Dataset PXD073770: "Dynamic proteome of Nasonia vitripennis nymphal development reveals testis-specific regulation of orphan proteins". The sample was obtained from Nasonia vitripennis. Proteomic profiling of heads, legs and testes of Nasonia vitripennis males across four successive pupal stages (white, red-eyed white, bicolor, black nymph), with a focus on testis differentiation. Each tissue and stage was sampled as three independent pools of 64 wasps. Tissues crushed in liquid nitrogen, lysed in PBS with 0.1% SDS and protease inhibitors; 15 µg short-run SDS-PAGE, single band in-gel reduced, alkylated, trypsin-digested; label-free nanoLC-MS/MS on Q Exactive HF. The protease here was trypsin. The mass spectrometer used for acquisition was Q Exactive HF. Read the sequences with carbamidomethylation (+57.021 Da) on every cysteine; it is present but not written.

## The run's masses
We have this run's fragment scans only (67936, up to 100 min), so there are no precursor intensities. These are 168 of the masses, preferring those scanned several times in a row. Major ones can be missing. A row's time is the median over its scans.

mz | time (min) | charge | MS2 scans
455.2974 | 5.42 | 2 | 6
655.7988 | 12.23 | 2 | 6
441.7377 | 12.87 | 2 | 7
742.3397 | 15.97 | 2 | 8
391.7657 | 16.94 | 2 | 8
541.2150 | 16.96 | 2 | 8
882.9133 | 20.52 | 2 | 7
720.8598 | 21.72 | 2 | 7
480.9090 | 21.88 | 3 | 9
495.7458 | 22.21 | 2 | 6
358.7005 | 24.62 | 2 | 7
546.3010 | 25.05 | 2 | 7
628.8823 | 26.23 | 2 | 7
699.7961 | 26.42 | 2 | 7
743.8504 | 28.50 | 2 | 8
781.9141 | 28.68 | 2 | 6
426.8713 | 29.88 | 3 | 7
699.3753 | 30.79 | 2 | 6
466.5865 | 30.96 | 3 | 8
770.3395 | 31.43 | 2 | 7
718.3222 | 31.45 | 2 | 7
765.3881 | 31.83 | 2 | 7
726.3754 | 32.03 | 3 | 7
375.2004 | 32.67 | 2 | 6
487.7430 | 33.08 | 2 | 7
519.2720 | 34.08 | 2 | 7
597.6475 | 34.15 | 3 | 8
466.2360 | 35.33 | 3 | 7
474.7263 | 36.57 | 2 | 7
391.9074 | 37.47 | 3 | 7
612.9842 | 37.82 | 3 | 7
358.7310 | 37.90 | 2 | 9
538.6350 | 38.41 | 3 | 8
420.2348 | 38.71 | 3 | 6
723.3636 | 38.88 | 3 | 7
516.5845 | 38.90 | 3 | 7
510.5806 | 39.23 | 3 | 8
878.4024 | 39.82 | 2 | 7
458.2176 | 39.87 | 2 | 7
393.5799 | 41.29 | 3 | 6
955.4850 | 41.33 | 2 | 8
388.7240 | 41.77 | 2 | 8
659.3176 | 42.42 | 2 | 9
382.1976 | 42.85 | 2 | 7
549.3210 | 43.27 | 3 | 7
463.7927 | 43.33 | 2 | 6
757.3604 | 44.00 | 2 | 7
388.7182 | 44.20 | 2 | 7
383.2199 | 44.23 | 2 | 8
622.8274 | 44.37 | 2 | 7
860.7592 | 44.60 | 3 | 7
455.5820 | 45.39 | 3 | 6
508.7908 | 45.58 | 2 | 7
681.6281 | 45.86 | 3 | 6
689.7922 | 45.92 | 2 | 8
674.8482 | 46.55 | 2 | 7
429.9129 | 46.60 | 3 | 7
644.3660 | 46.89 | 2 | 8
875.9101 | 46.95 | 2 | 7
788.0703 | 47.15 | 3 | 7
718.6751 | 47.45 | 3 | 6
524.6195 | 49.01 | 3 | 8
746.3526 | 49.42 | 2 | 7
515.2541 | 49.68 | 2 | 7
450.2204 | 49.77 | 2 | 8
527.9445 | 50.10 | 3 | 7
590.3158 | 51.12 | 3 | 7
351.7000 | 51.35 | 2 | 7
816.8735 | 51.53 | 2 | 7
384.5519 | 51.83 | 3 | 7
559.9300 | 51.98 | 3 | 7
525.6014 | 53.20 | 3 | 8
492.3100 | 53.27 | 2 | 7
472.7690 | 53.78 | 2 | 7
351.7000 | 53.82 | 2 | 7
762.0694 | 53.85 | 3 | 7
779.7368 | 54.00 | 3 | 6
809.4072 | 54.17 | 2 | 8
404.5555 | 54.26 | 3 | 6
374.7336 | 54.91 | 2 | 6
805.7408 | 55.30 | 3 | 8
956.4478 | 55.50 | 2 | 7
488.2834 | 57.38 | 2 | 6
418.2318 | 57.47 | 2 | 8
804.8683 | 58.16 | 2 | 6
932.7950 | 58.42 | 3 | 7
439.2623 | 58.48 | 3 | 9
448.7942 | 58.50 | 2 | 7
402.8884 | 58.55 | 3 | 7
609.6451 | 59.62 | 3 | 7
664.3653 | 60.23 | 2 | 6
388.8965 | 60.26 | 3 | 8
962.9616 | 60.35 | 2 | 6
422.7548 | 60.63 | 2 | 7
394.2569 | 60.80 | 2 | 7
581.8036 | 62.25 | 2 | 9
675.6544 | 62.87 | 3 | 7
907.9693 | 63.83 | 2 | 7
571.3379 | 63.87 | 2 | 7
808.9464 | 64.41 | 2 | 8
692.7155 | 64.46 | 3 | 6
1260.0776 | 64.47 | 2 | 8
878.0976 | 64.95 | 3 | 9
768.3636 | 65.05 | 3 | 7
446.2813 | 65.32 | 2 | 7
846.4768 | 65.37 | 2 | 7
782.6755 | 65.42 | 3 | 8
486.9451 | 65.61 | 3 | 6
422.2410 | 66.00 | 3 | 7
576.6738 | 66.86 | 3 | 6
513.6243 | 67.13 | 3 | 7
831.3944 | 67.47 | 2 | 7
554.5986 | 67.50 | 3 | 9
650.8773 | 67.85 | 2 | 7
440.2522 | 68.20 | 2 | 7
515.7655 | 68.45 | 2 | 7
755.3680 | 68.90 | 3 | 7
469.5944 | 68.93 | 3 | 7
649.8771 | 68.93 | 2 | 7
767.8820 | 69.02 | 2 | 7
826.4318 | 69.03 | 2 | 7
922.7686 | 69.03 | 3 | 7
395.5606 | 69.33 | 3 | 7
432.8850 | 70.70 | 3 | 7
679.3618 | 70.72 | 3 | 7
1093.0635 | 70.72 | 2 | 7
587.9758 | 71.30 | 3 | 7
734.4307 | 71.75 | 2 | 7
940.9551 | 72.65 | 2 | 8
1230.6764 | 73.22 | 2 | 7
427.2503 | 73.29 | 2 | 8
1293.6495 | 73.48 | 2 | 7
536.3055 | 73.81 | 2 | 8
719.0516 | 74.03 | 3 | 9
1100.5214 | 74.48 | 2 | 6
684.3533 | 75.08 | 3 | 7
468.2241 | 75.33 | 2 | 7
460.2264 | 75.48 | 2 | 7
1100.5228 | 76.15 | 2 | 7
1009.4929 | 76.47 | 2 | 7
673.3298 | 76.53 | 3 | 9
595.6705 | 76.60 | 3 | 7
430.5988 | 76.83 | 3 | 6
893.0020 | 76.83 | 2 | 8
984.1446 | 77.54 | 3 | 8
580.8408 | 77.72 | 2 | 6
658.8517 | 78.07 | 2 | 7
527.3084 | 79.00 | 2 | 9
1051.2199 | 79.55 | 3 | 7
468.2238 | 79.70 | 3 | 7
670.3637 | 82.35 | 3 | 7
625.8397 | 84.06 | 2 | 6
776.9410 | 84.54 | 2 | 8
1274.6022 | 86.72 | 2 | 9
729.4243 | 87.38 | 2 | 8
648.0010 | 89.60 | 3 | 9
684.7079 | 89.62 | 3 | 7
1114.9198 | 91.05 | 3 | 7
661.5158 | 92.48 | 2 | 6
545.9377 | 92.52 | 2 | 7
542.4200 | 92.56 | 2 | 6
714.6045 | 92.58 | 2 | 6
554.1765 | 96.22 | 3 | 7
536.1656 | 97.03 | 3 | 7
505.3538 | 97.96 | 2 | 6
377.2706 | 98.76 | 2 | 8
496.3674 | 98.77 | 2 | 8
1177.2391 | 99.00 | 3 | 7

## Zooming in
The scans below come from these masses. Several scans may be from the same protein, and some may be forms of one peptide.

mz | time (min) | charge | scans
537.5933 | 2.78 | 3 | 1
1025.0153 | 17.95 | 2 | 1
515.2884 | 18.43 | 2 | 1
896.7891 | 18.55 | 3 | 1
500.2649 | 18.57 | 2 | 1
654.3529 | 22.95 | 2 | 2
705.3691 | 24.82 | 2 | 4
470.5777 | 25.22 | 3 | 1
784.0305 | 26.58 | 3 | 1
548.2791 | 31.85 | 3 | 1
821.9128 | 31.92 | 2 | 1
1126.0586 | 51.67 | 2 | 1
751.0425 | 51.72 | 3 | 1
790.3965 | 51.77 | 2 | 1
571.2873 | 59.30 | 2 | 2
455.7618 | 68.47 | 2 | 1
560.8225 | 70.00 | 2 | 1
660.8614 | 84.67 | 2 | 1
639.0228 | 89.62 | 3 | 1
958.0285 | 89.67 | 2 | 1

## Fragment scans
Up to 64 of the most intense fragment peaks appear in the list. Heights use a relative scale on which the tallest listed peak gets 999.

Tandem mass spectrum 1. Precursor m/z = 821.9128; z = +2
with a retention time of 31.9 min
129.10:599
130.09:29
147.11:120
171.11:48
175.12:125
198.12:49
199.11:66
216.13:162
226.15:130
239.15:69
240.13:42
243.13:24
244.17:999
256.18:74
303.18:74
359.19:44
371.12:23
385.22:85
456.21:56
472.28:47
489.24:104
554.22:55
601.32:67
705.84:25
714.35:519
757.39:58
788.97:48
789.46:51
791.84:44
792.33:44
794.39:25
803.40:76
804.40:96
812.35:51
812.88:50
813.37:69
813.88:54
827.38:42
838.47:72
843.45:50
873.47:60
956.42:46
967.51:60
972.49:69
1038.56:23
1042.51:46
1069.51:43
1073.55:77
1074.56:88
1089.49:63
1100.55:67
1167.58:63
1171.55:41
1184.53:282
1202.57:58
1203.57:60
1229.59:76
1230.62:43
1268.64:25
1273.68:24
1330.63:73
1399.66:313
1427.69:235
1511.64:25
Explained peaks:
129.10  y1-H2O+
130.09  y1-NH3+
147.11  y1+
198.12  b2-H2O+
199.11  b2-NH3+
216.13  b2+
226.15  y2-H2O+
243.13  internal EI
244.17  y2+
359.19  y3+
456.21  b8-H2O++
472.28  y4+
601.32  y5+
705.84  y12-NH3++
714.35  y12++
843.45  y7+
972.49  y8+
1042.51  b9+
1100.55  y9+
1171.55  b10+
1229.59  y10+
1330.63  y11+
1399.66  b12+
1427.69  y12+
Sequences that fit:
- SKPTEQEEIELDPK [secure]

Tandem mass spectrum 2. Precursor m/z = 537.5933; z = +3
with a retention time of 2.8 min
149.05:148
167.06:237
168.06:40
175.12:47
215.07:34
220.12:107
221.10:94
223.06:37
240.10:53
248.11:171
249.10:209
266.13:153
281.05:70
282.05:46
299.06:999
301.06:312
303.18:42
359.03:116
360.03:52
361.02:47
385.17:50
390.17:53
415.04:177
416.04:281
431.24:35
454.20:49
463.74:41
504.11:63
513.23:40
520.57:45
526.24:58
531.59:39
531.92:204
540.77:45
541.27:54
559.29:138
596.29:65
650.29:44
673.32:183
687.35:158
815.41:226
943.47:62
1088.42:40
Explained peaks:
175.12  y1+
248.11  b2-H2O+
249.10  b2-NH3+
266.13  b2+
303.18  y2+
385.17  b3-H2O+
390.17  b6-NH3++
431.24  y3+
454.20  b7-NH3++
513.23  b4-H2O+
531.59  precursor-H2O+++
531.92  precursor-NH3+++
540.77  y8++
541.27  y8++ iso1
559.29  y4+
596.29  y9-NH3++
650.29  b5-H2O+
673.32  y10++
687.35  y5+
815.41  y6+
943.47  y7+
Sequences that fit:
- QHHQHQQQQQQR [secure]

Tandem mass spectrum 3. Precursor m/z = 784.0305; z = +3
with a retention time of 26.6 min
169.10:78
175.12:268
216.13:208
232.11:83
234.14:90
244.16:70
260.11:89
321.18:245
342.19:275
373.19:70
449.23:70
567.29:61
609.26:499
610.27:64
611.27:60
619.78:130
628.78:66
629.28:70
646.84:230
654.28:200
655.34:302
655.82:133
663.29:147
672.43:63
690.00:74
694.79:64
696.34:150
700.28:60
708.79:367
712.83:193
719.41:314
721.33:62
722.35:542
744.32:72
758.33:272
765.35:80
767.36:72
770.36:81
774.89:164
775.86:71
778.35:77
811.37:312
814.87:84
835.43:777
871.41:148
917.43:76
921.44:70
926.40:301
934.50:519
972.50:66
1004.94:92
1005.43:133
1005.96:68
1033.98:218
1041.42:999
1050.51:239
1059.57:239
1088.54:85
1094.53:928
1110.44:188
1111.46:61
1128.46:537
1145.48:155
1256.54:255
Explained peaks:
216.13  y2-H2O+
232.11  internal CV-CO
234.14  y2+
260.11  internal CV
321.18  y3+
342.19  b3+
373.19  internal CVL
449.23  y4+
567.29  b5+
609.26  y5+
619.78  b11-H2O++
628.78  b11++
629.28  b11++ iso1
655.34  y11++
696.34  b6+
700.28  b12-NH3++
708.79  b12++
722.35  y6+
758.33  b13++
770.36  y13++
778.35  precursor-NH3+++
811.37  b7+
814.87  b14++
835.43  y7+
871.41  b15++
926.40  b8+
934.50  y8+
1004.94  y17++
1005.43  y17++ iso1
1041.42  b9+
1094.53  y9+
1110.44  b10-H2O+
1128.46  b10+
1256.54  b11+
Sequences that fit:
- ANRPQEDDDSKCVLLCQSSK [secure]

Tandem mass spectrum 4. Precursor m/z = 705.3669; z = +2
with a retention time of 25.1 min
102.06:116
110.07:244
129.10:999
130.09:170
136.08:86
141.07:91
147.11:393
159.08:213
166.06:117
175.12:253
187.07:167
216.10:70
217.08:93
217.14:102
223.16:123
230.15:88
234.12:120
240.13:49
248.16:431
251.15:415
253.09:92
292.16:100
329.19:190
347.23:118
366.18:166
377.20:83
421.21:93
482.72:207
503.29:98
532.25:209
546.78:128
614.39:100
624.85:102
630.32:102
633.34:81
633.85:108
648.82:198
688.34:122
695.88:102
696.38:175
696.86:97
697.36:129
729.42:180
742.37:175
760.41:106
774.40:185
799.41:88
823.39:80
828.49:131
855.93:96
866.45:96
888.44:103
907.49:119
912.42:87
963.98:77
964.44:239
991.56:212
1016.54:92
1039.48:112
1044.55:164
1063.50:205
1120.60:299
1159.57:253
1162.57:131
Explained peaks:
102.06  E immonium
110.07  H immonium
129.10  y1-H2O+
130.09  y1-NH3+
147.11  y1+
223.16  a2+
230.15  y2-H2O+
248.16  y2+
251.15  b2+
347.23  y3+
366.18  b3+
482.72  b8++
532.25  b9++
648.82  y11++
760.41  y7+
907.49  y8+
1044.55  y9+
1063.50  b9+
1159.57  y10+
1162.57  b10+
Sequences that fit:
- LHDHFNAEVVTK [probable]
Another precursor seems to contribute: GESENIGCHIKNPSGGVTEK/3 at m/z 705.00, with b2+ 187.07, y3+ 377.20, y8+ 774.40, y9+ 888.44, y10+ 1016.54

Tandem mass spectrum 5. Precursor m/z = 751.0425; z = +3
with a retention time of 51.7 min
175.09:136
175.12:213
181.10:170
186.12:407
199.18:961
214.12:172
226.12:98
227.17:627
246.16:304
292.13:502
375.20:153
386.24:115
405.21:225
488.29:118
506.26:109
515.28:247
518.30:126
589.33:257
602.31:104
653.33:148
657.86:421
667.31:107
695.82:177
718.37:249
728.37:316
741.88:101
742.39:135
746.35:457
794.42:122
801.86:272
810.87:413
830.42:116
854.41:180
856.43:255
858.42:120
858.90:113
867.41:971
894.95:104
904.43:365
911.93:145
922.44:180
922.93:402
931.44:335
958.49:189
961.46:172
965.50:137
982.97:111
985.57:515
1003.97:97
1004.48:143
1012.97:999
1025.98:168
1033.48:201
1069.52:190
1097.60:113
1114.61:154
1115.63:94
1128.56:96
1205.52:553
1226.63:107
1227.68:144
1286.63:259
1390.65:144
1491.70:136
Explained peaks:
175.12  y1+
186.12  internal GK
199.18  a2+
227.17  b2+
246.16  y2+
292.13  internal YQ
375.20  y3+
405.21  internal LYQ
488.29  y4+
515.28  b9-NH3++
518.30  b4+
589.33  y5+
667.31  y12++
695.82  y13++
718.37  y6+
746.35  y14++
801.86  y15-H2O++
810.87  y15++
858.42  y16-H2O++
858.90  y16-NH3++
867.41  y16++
904.43  y8+
922.44  y17-H2O++
922.93  y17-NH3++
931.44  y17++
1003.97  y18-H2O++
1012.97  y18++
1033.48  y9+
1069.52  y19++
1205.52  y11+
1390.65  y13+
1491.70  y14+
Sequences that fit:
- ILYQLETGKGDEGEETIEAR [secure]
Another precursor seems to contribute: NVGTYNVVFSQGSK/2 at m/z 750.38, with b2+ 214.12, y5+ 506.26, y9+ 965.50, y10+ 1128.56, y12+ 1286.63

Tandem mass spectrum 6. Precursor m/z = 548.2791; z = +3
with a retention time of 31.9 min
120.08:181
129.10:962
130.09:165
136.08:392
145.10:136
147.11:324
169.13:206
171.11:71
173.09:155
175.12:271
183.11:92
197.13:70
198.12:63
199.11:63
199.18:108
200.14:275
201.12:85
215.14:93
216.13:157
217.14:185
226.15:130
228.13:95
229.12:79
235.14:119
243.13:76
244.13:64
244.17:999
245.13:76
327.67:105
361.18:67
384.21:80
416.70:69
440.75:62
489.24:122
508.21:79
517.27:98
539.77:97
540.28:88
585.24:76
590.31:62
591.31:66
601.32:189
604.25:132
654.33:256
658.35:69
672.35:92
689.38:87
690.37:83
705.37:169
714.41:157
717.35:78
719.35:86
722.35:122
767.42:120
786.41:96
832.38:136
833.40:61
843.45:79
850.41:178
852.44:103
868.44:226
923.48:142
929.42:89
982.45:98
The same neutral mass as scan 1, at another charge and at about the same time. The peaks in common include scan 1's b2+, y1+, y2+, y5+ and y7+.
Explained peaks:
129.10  y1-H2O+
130.09  y1-NH3+
147.11  y1+
198.12  b2-H2O+
199.11  b2-NH3+
216.13  b2+
226.15  y2-H2O+
244.17  y2+
601.32  y5+
843.45  y7+
929.42  b8+
Sequences that fit:
- SKPTEQEEIELDPK [probable]

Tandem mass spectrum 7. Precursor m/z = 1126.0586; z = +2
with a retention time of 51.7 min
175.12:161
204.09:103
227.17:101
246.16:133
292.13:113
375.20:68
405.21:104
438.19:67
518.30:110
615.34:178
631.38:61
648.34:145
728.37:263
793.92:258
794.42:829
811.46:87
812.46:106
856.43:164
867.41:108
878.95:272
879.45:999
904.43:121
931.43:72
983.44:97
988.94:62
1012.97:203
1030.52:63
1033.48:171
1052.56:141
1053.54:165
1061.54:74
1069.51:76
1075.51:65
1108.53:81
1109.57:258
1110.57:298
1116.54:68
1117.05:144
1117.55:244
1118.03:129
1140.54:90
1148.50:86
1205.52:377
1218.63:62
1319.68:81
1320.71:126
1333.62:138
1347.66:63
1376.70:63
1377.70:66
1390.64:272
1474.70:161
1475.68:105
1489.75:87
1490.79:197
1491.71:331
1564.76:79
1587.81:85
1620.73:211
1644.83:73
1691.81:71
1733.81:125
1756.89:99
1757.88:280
Same neutral mass as scan 5, in a different charge state and at about the same time. The peaks in common include scan 5's y8+, y9+, y11+, y13+, y16++, y17++, y18++ and y19++.
Explained peaks:
175.12  y1+
227.17  b2+
246.16  y2+
375.20  y3+
405.21  internal LYQ
518.30  b4+
631.38  b5+
867.41  y16++
904.43  y8+
931.43  y17++
1012.97  y18++
1033.48  y9+
1069.51  y19++
1117.05  precursor-H2O++
1117.55  precursor-NH3++
1148.50  y10+
1205.52  y11+
1218.63  b11+
1319.68  a12+
1333.62  y12+
1347.66  b12+
1390.64  y13+
1620.73  y15+
1733.81  y16+
Sequences that fit:
- ILYQLETGKGDEGEETIEAR [secure]

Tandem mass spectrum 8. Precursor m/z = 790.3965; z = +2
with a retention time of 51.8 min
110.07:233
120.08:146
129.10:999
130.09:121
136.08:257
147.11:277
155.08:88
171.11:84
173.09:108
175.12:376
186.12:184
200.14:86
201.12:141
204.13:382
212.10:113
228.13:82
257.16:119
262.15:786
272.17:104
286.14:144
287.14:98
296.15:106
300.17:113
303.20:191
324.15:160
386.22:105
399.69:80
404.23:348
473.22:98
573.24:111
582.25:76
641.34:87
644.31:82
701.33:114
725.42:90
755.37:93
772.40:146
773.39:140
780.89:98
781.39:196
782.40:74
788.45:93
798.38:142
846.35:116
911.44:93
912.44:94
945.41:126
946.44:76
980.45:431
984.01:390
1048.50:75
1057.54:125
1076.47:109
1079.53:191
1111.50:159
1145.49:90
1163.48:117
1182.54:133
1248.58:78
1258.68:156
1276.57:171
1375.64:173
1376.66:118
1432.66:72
Explained peaks:
129.10  y1-H2O+
130.09  y1-NH3+
147.11  y1+
186.12  y2-H2O+
204.13  y2+
286.14  internal GEV
303.20  y3+
473.22  b9++
573.24  b11-H2O++
582.25  b11++
780.89  precursor-H2O++
781.39  precursor-NH3++
846.35  b8+
945.41  b9+
1076.47  b10+
1145.49  b11-H2O+
1163.48  b11+
1248.58  a12+
1276.57  b12+
1375.64  b13+
1432.66  b14+
Sequences that fit:
- SRDEATGEVMSLVGK via the M+1 peak [secure]

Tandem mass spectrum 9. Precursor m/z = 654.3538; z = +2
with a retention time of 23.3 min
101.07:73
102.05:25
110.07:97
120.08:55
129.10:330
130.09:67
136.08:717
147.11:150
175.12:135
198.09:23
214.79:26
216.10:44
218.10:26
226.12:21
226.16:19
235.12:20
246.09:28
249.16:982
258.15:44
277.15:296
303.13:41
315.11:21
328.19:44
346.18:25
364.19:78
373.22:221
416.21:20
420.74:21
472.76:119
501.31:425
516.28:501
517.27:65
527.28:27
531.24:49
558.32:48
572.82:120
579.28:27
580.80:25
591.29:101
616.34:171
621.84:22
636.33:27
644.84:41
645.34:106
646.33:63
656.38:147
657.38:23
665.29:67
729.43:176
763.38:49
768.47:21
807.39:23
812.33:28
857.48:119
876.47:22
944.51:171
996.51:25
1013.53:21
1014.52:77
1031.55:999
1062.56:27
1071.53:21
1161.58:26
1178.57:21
Explained peaks:
101.07  Q immonium
136.08  Y immonium
175.12  y1+
198.09  internal SQ-H2O
216.10  internal SQ
226.16  internal KP
249.16  a2+
277.15  b2+
303.13  internal SSQ
346.18  b3-H2O+
364.19  b3+
373.22  y3+
416.21  internal ISSQ
420.74  y7-NH3++
472.76  y8++
501.31  y4+
516.28  y9++
572.82  y10++
579.28  b5+
616.34  y5+
645.34  precursor-H2O++
729.43  y6+
807.39  b7+
857.48  y7+
944.51  y8+
1013.53  y9-H2O+
1014.52  b9-H2O+
1031.55  y9+
Sequences that fit:
- YISSQLDKPTR [secure]

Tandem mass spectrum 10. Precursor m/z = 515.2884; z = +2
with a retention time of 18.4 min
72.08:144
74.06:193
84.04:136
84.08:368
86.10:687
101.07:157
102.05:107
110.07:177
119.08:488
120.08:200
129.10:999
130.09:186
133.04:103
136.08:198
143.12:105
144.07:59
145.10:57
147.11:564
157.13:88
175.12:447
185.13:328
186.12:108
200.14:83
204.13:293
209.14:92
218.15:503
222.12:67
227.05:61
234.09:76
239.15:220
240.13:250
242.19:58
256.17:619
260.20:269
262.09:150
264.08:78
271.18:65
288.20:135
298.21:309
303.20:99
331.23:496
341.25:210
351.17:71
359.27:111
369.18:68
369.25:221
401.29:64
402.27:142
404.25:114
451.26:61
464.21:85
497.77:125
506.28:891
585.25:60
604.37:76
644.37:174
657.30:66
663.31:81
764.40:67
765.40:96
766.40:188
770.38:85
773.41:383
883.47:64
Explained peaks:
84.04  E-H2O immonium
84.08  K-NH3 immonium
86.10  L/I immonium
101.07  a1+
102.05  E immonium
175.12  y1+
239.15  b2-H2O+
240.13  b2-NH3+
271.18  y2-NH3+
288.20  y2+
369.18  b3-NH3+
401.29  y3+
451.26  y7++
506.28  precursor-H2O++
644.37  y5+
773.41  y6+
Sequences that fit:
- QKEENLLR [secure]

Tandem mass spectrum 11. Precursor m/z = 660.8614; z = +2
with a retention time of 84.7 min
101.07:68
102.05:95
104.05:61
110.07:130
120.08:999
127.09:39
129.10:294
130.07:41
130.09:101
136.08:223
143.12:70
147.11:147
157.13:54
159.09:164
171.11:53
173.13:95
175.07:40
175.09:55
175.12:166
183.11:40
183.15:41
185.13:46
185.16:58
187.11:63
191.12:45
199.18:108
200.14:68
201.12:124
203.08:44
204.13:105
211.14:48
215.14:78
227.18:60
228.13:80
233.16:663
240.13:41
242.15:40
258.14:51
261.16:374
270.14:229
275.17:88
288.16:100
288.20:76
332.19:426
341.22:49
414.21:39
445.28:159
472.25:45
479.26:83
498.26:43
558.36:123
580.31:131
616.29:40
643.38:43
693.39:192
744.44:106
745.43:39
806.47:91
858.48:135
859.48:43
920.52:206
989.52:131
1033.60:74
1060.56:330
Explained peaks:
104.05  M immonium
120.08  F immonium
129.10  y1-H2O+
130.09  y1-NH3+
143.12  internal IG-CO
147.11  y1+
157.13  internal LA-CO
159.09  W immonium
171.11  internal IG
175.09  internal AM-CO
185.13  internal LA
187.11  y2-NH3+
199.18  internal LI-CO
203.08  internal AM
204.13  y2+
227.18  internal LI
233.16  a2+
242.15  internal IGA
258.14  y3-NH3+
261.16  b2+
275.17  y3+
332.19  b3+
414.21  internal NWL
445.28  y5+
558.36  y6+
744.44  y7+
858.48  y8+
989.52  b8+
1060.56  y10+
Sequences that fit:
- FLAMNWLIGAGK [secure]

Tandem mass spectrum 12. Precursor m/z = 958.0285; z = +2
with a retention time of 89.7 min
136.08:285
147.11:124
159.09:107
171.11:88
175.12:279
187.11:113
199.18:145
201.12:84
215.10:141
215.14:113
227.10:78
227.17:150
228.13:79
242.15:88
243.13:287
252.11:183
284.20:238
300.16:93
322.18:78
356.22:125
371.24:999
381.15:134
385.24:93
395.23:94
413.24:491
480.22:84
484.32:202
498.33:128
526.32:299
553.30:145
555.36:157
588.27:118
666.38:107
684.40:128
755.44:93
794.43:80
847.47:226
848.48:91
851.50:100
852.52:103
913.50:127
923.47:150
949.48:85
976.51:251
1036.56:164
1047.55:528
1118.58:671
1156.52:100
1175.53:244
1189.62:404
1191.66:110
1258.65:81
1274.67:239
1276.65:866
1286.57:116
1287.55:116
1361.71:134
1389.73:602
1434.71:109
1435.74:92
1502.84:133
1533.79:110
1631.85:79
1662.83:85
Explained peaks:
136.08  Y immonium
171.11  b2+
175.12  y1+
199.18  internal LI-CO
201.12  internal IS
215.14  internal IE-CO
227.17  internal LI
243.13  internal IE
284.20  b3+
356.22  internal LIE
371.24  y3+
385.24  a4+
395.23  b4-H2O+
413.24  b4+
484.32  y4+
498.33  a5+
526.32  b5+
555.36  y5+
684.40  y6+
847.47  y7+
976.51  y8+
1047.55  y9+
1118.58  y10+
1189.62  y11+
1258.65  y12-H2O+
1276.65  y12+
1389.73  y13+
1631.85  y15+
Sequences that fit:
- GLIEIISAAAEYEAIPVR [secure]

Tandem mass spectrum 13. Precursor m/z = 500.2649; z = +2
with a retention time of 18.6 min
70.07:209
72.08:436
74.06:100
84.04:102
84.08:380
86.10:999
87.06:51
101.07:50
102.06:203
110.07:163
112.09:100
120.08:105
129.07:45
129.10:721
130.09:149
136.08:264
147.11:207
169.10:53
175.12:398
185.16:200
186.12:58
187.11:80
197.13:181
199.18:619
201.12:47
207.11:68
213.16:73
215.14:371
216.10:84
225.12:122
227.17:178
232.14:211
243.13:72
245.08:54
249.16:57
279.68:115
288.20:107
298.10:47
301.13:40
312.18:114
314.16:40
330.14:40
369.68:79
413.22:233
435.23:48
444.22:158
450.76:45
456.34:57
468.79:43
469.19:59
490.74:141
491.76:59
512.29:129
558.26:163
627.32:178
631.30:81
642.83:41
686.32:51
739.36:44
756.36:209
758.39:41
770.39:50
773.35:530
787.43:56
Explained peaks:
70.07  P immonium
84.04  Q-NH3 immonium
86.10  L/I immonium
87.06  N immonium
101.07  Q immonium
112.09  R-NH3 immonium
175.12  y1+
199.18  a2+
227.17  b2+
232.14  y2+
330.14  y3-NH3+
444.22  y4+
558.26  y5+
686.32  y6+
773.35  y7+
Sequences that fit:
- LISQNPDGR [secure]

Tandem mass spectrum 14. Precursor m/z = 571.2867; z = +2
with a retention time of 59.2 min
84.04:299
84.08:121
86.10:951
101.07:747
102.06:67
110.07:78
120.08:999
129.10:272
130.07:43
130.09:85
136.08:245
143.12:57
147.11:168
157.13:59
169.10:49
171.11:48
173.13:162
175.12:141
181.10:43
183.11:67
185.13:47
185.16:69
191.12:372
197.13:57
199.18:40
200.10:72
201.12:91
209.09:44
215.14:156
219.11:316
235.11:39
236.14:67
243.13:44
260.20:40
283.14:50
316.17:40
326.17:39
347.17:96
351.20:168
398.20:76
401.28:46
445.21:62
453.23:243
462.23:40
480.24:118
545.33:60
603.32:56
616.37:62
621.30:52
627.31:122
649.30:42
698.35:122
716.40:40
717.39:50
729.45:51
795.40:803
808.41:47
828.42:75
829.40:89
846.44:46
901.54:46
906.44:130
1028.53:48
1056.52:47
Explained peaks:
84.04  E-H2O immonium
84.08  K-NH3 immonium
101.07  Q immonium
102.06  E immonium
120.08  F immonium
129.10  y1-H2O+
130.09  y1-NH3+
147.11  y1+
169.10  internal PA
191.12  a2+
200.10  internal AQ
219.11  b2+
316.17  internal PAF
347.17  b3+
351.20  y3+
398.20  y7++
445.21  internal PAFE
453.23  y8-H2O++
462.23  y8++
480.24  y4+
627.31  y5+
649.30  internal PAFEGF
698.35  y6+
795.40  y7+
906.44  y8-NH3+
Sequences that fit:
- FAQPAFEGFK [secure]

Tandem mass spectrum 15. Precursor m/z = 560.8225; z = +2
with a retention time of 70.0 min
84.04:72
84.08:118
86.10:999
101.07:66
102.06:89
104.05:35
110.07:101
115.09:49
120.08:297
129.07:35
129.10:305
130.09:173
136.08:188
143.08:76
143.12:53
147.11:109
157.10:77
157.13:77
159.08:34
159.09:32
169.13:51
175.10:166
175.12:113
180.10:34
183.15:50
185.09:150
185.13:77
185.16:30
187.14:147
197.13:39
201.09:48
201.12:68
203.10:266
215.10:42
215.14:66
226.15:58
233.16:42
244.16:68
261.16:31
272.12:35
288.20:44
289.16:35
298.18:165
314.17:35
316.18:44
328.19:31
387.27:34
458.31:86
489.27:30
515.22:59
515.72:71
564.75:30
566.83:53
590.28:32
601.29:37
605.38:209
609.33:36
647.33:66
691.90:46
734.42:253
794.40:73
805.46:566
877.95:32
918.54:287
Explained peaks:
84.04  E-H2O immonium
86.10  L/I immonium
102.06  E immonium
120.08  F immonium
157.13  internal IA-CO
175.12  y1+
185.09  b2-H2O+
185.13  internal IA
187.14  internal TI-CO
197.13  internal TI-H2O
201.09  internal AE
203.10  b2+
215.14  internal TI
288.20  y2+
298.18  b3-H2O+
314.17  internal IAE
316.18  b3+
387.27  y3+
458.31  y4+
605.38  y5+
734.42  y6+
805.46  y7+
918.54  y8+
Sequences that fit:
- TTIAEFAVLR [secure]

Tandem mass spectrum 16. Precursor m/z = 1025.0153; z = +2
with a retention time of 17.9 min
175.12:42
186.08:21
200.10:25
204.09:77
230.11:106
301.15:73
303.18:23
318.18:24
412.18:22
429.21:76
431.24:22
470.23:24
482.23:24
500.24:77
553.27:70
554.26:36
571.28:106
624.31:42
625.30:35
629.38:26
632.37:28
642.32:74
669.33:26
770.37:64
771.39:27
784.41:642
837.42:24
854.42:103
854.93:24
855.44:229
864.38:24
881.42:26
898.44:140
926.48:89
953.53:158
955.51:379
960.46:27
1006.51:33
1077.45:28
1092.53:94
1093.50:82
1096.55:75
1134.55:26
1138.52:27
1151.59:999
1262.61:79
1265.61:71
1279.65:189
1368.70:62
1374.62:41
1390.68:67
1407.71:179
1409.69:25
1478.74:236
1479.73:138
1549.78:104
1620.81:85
Explained peaks:
175.12  y1+
200.10  internal QA
230.11  b2+
301.15  b3+
303.18  y2+
412.18  b4-NH3+
429.21  b4+
431.24  y3+
482.23  b5-H2O+
500.24  b5+
553.27  b6-H2O+
554.26  b6-NH3+
571.28  b6+
624.31  b7-H2O+
625.30  b7-NH3+
642.32  b7+
770.37  b8+
784.41  y6+
855.44  y7+
881.42  b9-NH3+
898.44  b9+
926.48  y8+
1134.55  y10-NH3+
1151.59  y10+
1262.61  y11-NH3+
1265.61  b13+
1279.65  y11+
1390.68  y12-NH3+
1407.71  y12+
1478.74  y13+
1549.78  y14+
1620.81  y15+
Sequences that fit:
- TQAQAAAQQPQAAPQQQQR [secure]

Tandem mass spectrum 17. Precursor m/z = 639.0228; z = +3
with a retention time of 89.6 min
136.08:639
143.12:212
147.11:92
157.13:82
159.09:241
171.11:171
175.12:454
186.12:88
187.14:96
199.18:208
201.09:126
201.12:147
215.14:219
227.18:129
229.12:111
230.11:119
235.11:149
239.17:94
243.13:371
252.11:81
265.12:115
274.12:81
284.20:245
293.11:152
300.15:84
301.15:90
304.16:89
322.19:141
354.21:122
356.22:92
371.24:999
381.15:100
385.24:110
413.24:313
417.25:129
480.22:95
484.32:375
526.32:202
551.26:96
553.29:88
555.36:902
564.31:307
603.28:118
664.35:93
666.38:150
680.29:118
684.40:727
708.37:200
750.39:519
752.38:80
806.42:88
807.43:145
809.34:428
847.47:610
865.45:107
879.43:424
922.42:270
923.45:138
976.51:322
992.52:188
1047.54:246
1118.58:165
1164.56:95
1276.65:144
The same neutral mass as scan 12, at another charge and at about the same time. The peaks in common include that scan's y4+, y5+, y6+, y7+, y8+, y9+, y10+ and y12+.
Explained peaks:
136.08  Y immonium
143.12  a2+
171.11  b2+
175.12  y1+
186.12  y3++
199.18  internal LI-CO
201.09  internal AE
201.12  internal IS
215.14  internal IE-CO
227.18  internal LI
230.11  internal SAA
243.13  internal IE
265.12  internal EY-CO
284.20  b3+
293.11  internal EY
301.15  internal SAAA
354.21  y3-NH3+
356.22  internal LIE
371.24  y3+
385.24  a4+
413.24  b4+
484.32  y4+
526.32  b5+
555.36  y5+
684.40  y6+
807.43  y15-H2O++
847.47  y7+
976.51  y8+
1047.54  y9+
1118.58  y10+
1276.65  y12+
Sequences that fit:
- GLIEIISAAAEYEAIPVR [secure]
Another precursor seems to contribute: NHEVAEELLEWFLER/3 at m/z 638.65, with b2+ 252.11, y2+ 304.16, b3+ 381.15, y3+ 417.25, b4+ 480.22, b5+ 551.26, y4+ 564.31, y5+ 750.39, b7+ 809.34, y6+ 879.43, y7+ 992.52

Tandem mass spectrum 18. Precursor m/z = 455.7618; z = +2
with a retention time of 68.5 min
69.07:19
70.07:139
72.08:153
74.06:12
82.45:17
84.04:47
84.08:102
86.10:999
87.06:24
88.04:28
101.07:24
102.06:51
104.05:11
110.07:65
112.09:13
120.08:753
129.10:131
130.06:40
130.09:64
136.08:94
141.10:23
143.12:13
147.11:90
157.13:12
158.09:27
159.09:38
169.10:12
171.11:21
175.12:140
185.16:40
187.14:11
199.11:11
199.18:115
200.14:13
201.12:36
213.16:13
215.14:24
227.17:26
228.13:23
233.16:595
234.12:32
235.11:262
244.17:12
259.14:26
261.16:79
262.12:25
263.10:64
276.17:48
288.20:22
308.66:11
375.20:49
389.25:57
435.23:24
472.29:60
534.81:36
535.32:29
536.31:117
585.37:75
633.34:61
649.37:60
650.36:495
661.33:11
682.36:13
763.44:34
Explained peaks:
74.06  T immonium
86.10  L/I immonium
87.06  N immonium
112.09  R-NH3 immonium
120.08  F immonium
158.09  y1-NH3+
175.12  y1+
187.14  internal LT-CO
200.14  internal IN-CO
215.14  internal LT
228.13  internal IN
233.16  a2+
234.12  internal NF-CO
259.14  y2-NH3+
261.16  b2+
262.12  internal NF
276.17  y2+
375.20  b3+
389.25  y3+
536.31  y4+
633.34  y5-NH3+
650.36  y5+
763.44  y6+
Sequences that fit:
- FINFLTR [secure]

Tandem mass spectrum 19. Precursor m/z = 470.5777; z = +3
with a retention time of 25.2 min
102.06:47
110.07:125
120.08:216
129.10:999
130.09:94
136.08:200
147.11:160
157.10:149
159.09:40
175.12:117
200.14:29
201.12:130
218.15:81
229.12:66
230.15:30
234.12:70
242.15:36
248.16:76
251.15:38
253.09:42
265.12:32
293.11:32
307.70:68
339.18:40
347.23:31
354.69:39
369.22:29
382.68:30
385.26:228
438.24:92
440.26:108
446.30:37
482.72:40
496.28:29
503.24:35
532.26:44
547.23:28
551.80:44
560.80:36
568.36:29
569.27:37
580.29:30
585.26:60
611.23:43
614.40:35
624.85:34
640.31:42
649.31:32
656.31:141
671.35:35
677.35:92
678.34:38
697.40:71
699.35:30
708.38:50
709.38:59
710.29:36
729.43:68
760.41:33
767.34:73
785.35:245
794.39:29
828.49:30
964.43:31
The same neutral mass as scan 4, at another charge and at about the same time. The peaks in common include scan 4's b2+, b8++, y1+, y2+, y3+ and y7+.
Explained peaks:
102.06  E immonium
110.07  H immonium
120.08  F immonium
129.10  y1-H2O+
130.09  y1-NH3+
147.11  y1+
230.15  y2-H2O+
248.16  y2+
251.15  b2+
347.23  y3+
382.68  b6++
446.30  y4+
482.72  b8++
503.24  b4+
580.29  y10++
640.31  y11-NH3++
760.41  y7+
964.43  b8+
Sequences that fit:
- LHDHFNAEVVTK [secure]
Another precursor seems to contribute: YKEYVDTKPLR/3 at m/z 471.26, with y1+ 175.12, y3+ 385.26, y5+ 614.40, y6+ 729.43, y7+ 828.49

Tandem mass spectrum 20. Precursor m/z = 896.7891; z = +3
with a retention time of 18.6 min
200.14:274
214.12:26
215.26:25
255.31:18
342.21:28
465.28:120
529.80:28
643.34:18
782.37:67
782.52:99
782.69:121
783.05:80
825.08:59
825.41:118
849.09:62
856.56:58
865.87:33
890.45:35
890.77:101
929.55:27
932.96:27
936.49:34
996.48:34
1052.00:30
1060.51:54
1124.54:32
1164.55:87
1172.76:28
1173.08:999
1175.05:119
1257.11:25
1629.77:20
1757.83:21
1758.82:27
Explained peaks:
200.14  internal AK
214.12  b3+
342.21  b4+
465.28  y8++
529.80  y9++
825.08  y20+++
825.41  y20+++ iso1
890.45  precursor-NH3+++
929.55  y8+
996.48  y16++
1052.00  y17-NH3++
1060.51  y17++
1124.54  y18++
1164.55  y19-NH3++
1173.08  y19++
1757.83  b15+
Sequences that fit:
- AAAKPQQQEQQQYEEPAPRPVHR via the M+2 peak [probable]

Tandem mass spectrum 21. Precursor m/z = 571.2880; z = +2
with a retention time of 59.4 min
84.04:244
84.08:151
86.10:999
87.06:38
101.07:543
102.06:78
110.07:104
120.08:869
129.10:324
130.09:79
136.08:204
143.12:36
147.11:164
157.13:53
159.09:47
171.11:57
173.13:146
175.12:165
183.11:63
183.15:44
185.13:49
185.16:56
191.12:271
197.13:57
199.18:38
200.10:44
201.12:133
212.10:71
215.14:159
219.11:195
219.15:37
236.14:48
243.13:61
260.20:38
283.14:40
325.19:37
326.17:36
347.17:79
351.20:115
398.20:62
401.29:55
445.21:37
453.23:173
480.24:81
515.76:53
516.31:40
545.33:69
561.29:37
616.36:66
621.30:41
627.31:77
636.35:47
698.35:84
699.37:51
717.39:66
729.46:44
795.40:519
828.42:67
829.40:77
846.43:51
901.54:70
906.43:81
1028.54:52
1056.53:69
Same precursor as scan 14 and at about the same time. Recurring here: scan 14's b3+, y1+, y3+, y4+, y5+, y6+, y7+ and y7++.
Explained peaks:
84.04  E-H2O immonium
84.08  K-NH3 immonium
101.07  Q immonium
102.06  E immonium
120.08  F immonium
129.10  y1-H2O+
130.09  y1-NH3+
147.11  y1+
191.12  a2+
219.11  b2+
347.17  b3+
351.20  y3+
398.20  y7++
445.21  internal PAFE
453.23  y8-H2O++
480.24  y4+
627.31  y5+
698.35  y6+
795.40  y7+
906.43  y8-NH3+
Sequences that fit:
- FAQPAFEGFK [secure]

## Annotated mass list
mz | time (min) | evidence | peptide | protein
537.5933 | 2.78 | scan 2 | QHHQHQQQQQQR | Uncharacterized protein (A0A7M7HCE5)
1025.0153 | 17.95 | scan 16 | TQAQAAAQQPQAAPQQQQR | Uncharacterized protein (A0A7M7HCE5)
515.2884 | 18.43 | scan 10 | QKEENLLR | U5 small nuclear ribonucleoprotein 200 kDa helicase (A0A7M7G4R7)
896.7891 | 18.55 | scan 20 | AAAKPQQQEQQQYEEPAPRPVHR via the M+2 peak | Uncharacterized protein (A0A7M7HCE5)
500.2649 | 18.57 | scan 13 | LISQNPDGR | U5 small nuclear ribonucleoprotein 200 kDa helicase (A0A7M7G4R7)
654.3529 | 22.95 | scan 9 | YISSQLDKPTR | U5 small nuclear ribonucleoprotein 200 kDa helicase (A0A7M7G4R7)
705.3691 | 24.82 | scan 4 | LHDHFNAEVVTK | U5 small nuclear ribonucleoprotein 200 kDa helicase (A0A7M7G4R7)
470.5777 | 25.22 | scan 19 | LHDHFNAEVVTK | U5 small nuclear ribonucleoprotein 200 kDa helicase (A0A7M7G4R7)
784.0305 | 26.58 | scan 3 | ANRPQEDDDSKCVLLCQSSK | U5 small nuclear ribonucleoprotein 200 kDa helicase (A0A7M7G4R7)
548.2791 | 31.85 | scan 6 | SKPTEQEEIELDPK | Small ribosomal subunit protein uS7 domain-containing protein (A0A7M7G773)
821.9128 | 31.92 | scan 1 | SKPTEQEEIELDPK | Small ribosomal subunit protein uS7 domain-containing protein (A0A7M7G773)
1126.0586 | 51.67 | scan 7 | ILYQLETGKGDEGEETIEAR | U5 small nuclear ribonucleoprotein 200 kDa helicase (A0A7M7G4R7)
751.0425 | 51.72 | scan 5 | ILYQLETGKGDEGEETIEAR | U5 small nuclear ribonucleoprotein 200 kDa helicase (A0A7M7G4R7)
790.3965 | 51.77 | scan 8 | SRDEATGEVMSLVGK via the M+1 peak | U5 small nuclear ribonucleoprotein 200 kDa helicase (A0A7M7G4R7)
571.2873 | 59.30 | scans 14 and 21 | FAQPAFEGFK | U5 small nuclear ribonucleoprotein 200 kDa helicase (A0A7M7G4R7)
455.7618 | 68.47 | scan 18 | FINFLTR | Small ribosomal subunit protein uS7 domain-containing protein (A0A7M7G773)
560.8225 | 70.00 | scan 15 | TTIAEFAVLR | U5 small nuclear ribonucleoprotein 200 kDa helicase (A0A7M7G4R7)
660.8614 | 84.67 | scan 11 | FLAMNWLIGAGK | Small ribosomal subunit protein uS7 domain-containing protein (A0A7M7G773)
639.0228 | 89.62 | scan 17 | GLIEIISAAAEYEAIPVR | U5 small nuclear ribonucleoprotein 200 kDa helicase (A0A7M7G4R7)
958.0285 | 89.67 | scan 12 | GLIEIISAAAEYEAIPVR | U5 small nuclear ribonucleoprotein 200 kDa helicase (A0A7M7G4R7)

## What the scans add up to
- Scans 1, 6, 11 and 18: 3 peptides of Small ribosomal subunit protein uS7 domain-containing protein (A0A7M7G773). These scans cover residues 110-116, 145-158 and 197-208 of its 257 residues.
- Scans 2, 16 and 20: 3 peptides of Uncharacterized protein (103317948, A0A7M7HCE5). These scans cover residues 145-167, 174-192 and 281-292 of its 510 residues.
- Scans 3, 4, 5, 7, 8, 9, 10, 12, 13, 14, 15, 17, 19 and 21: 10 peptides of U5 small nuclear ribonucleoprotein 200 kDa helicase (100115700, A0A7M7G4R7). These scans cover residues 32-46, 354-373, 460-469, 1347-1365, 1465-1475, 1680-1699, 1721-1732 and 1833-1858 of its 2129 residues.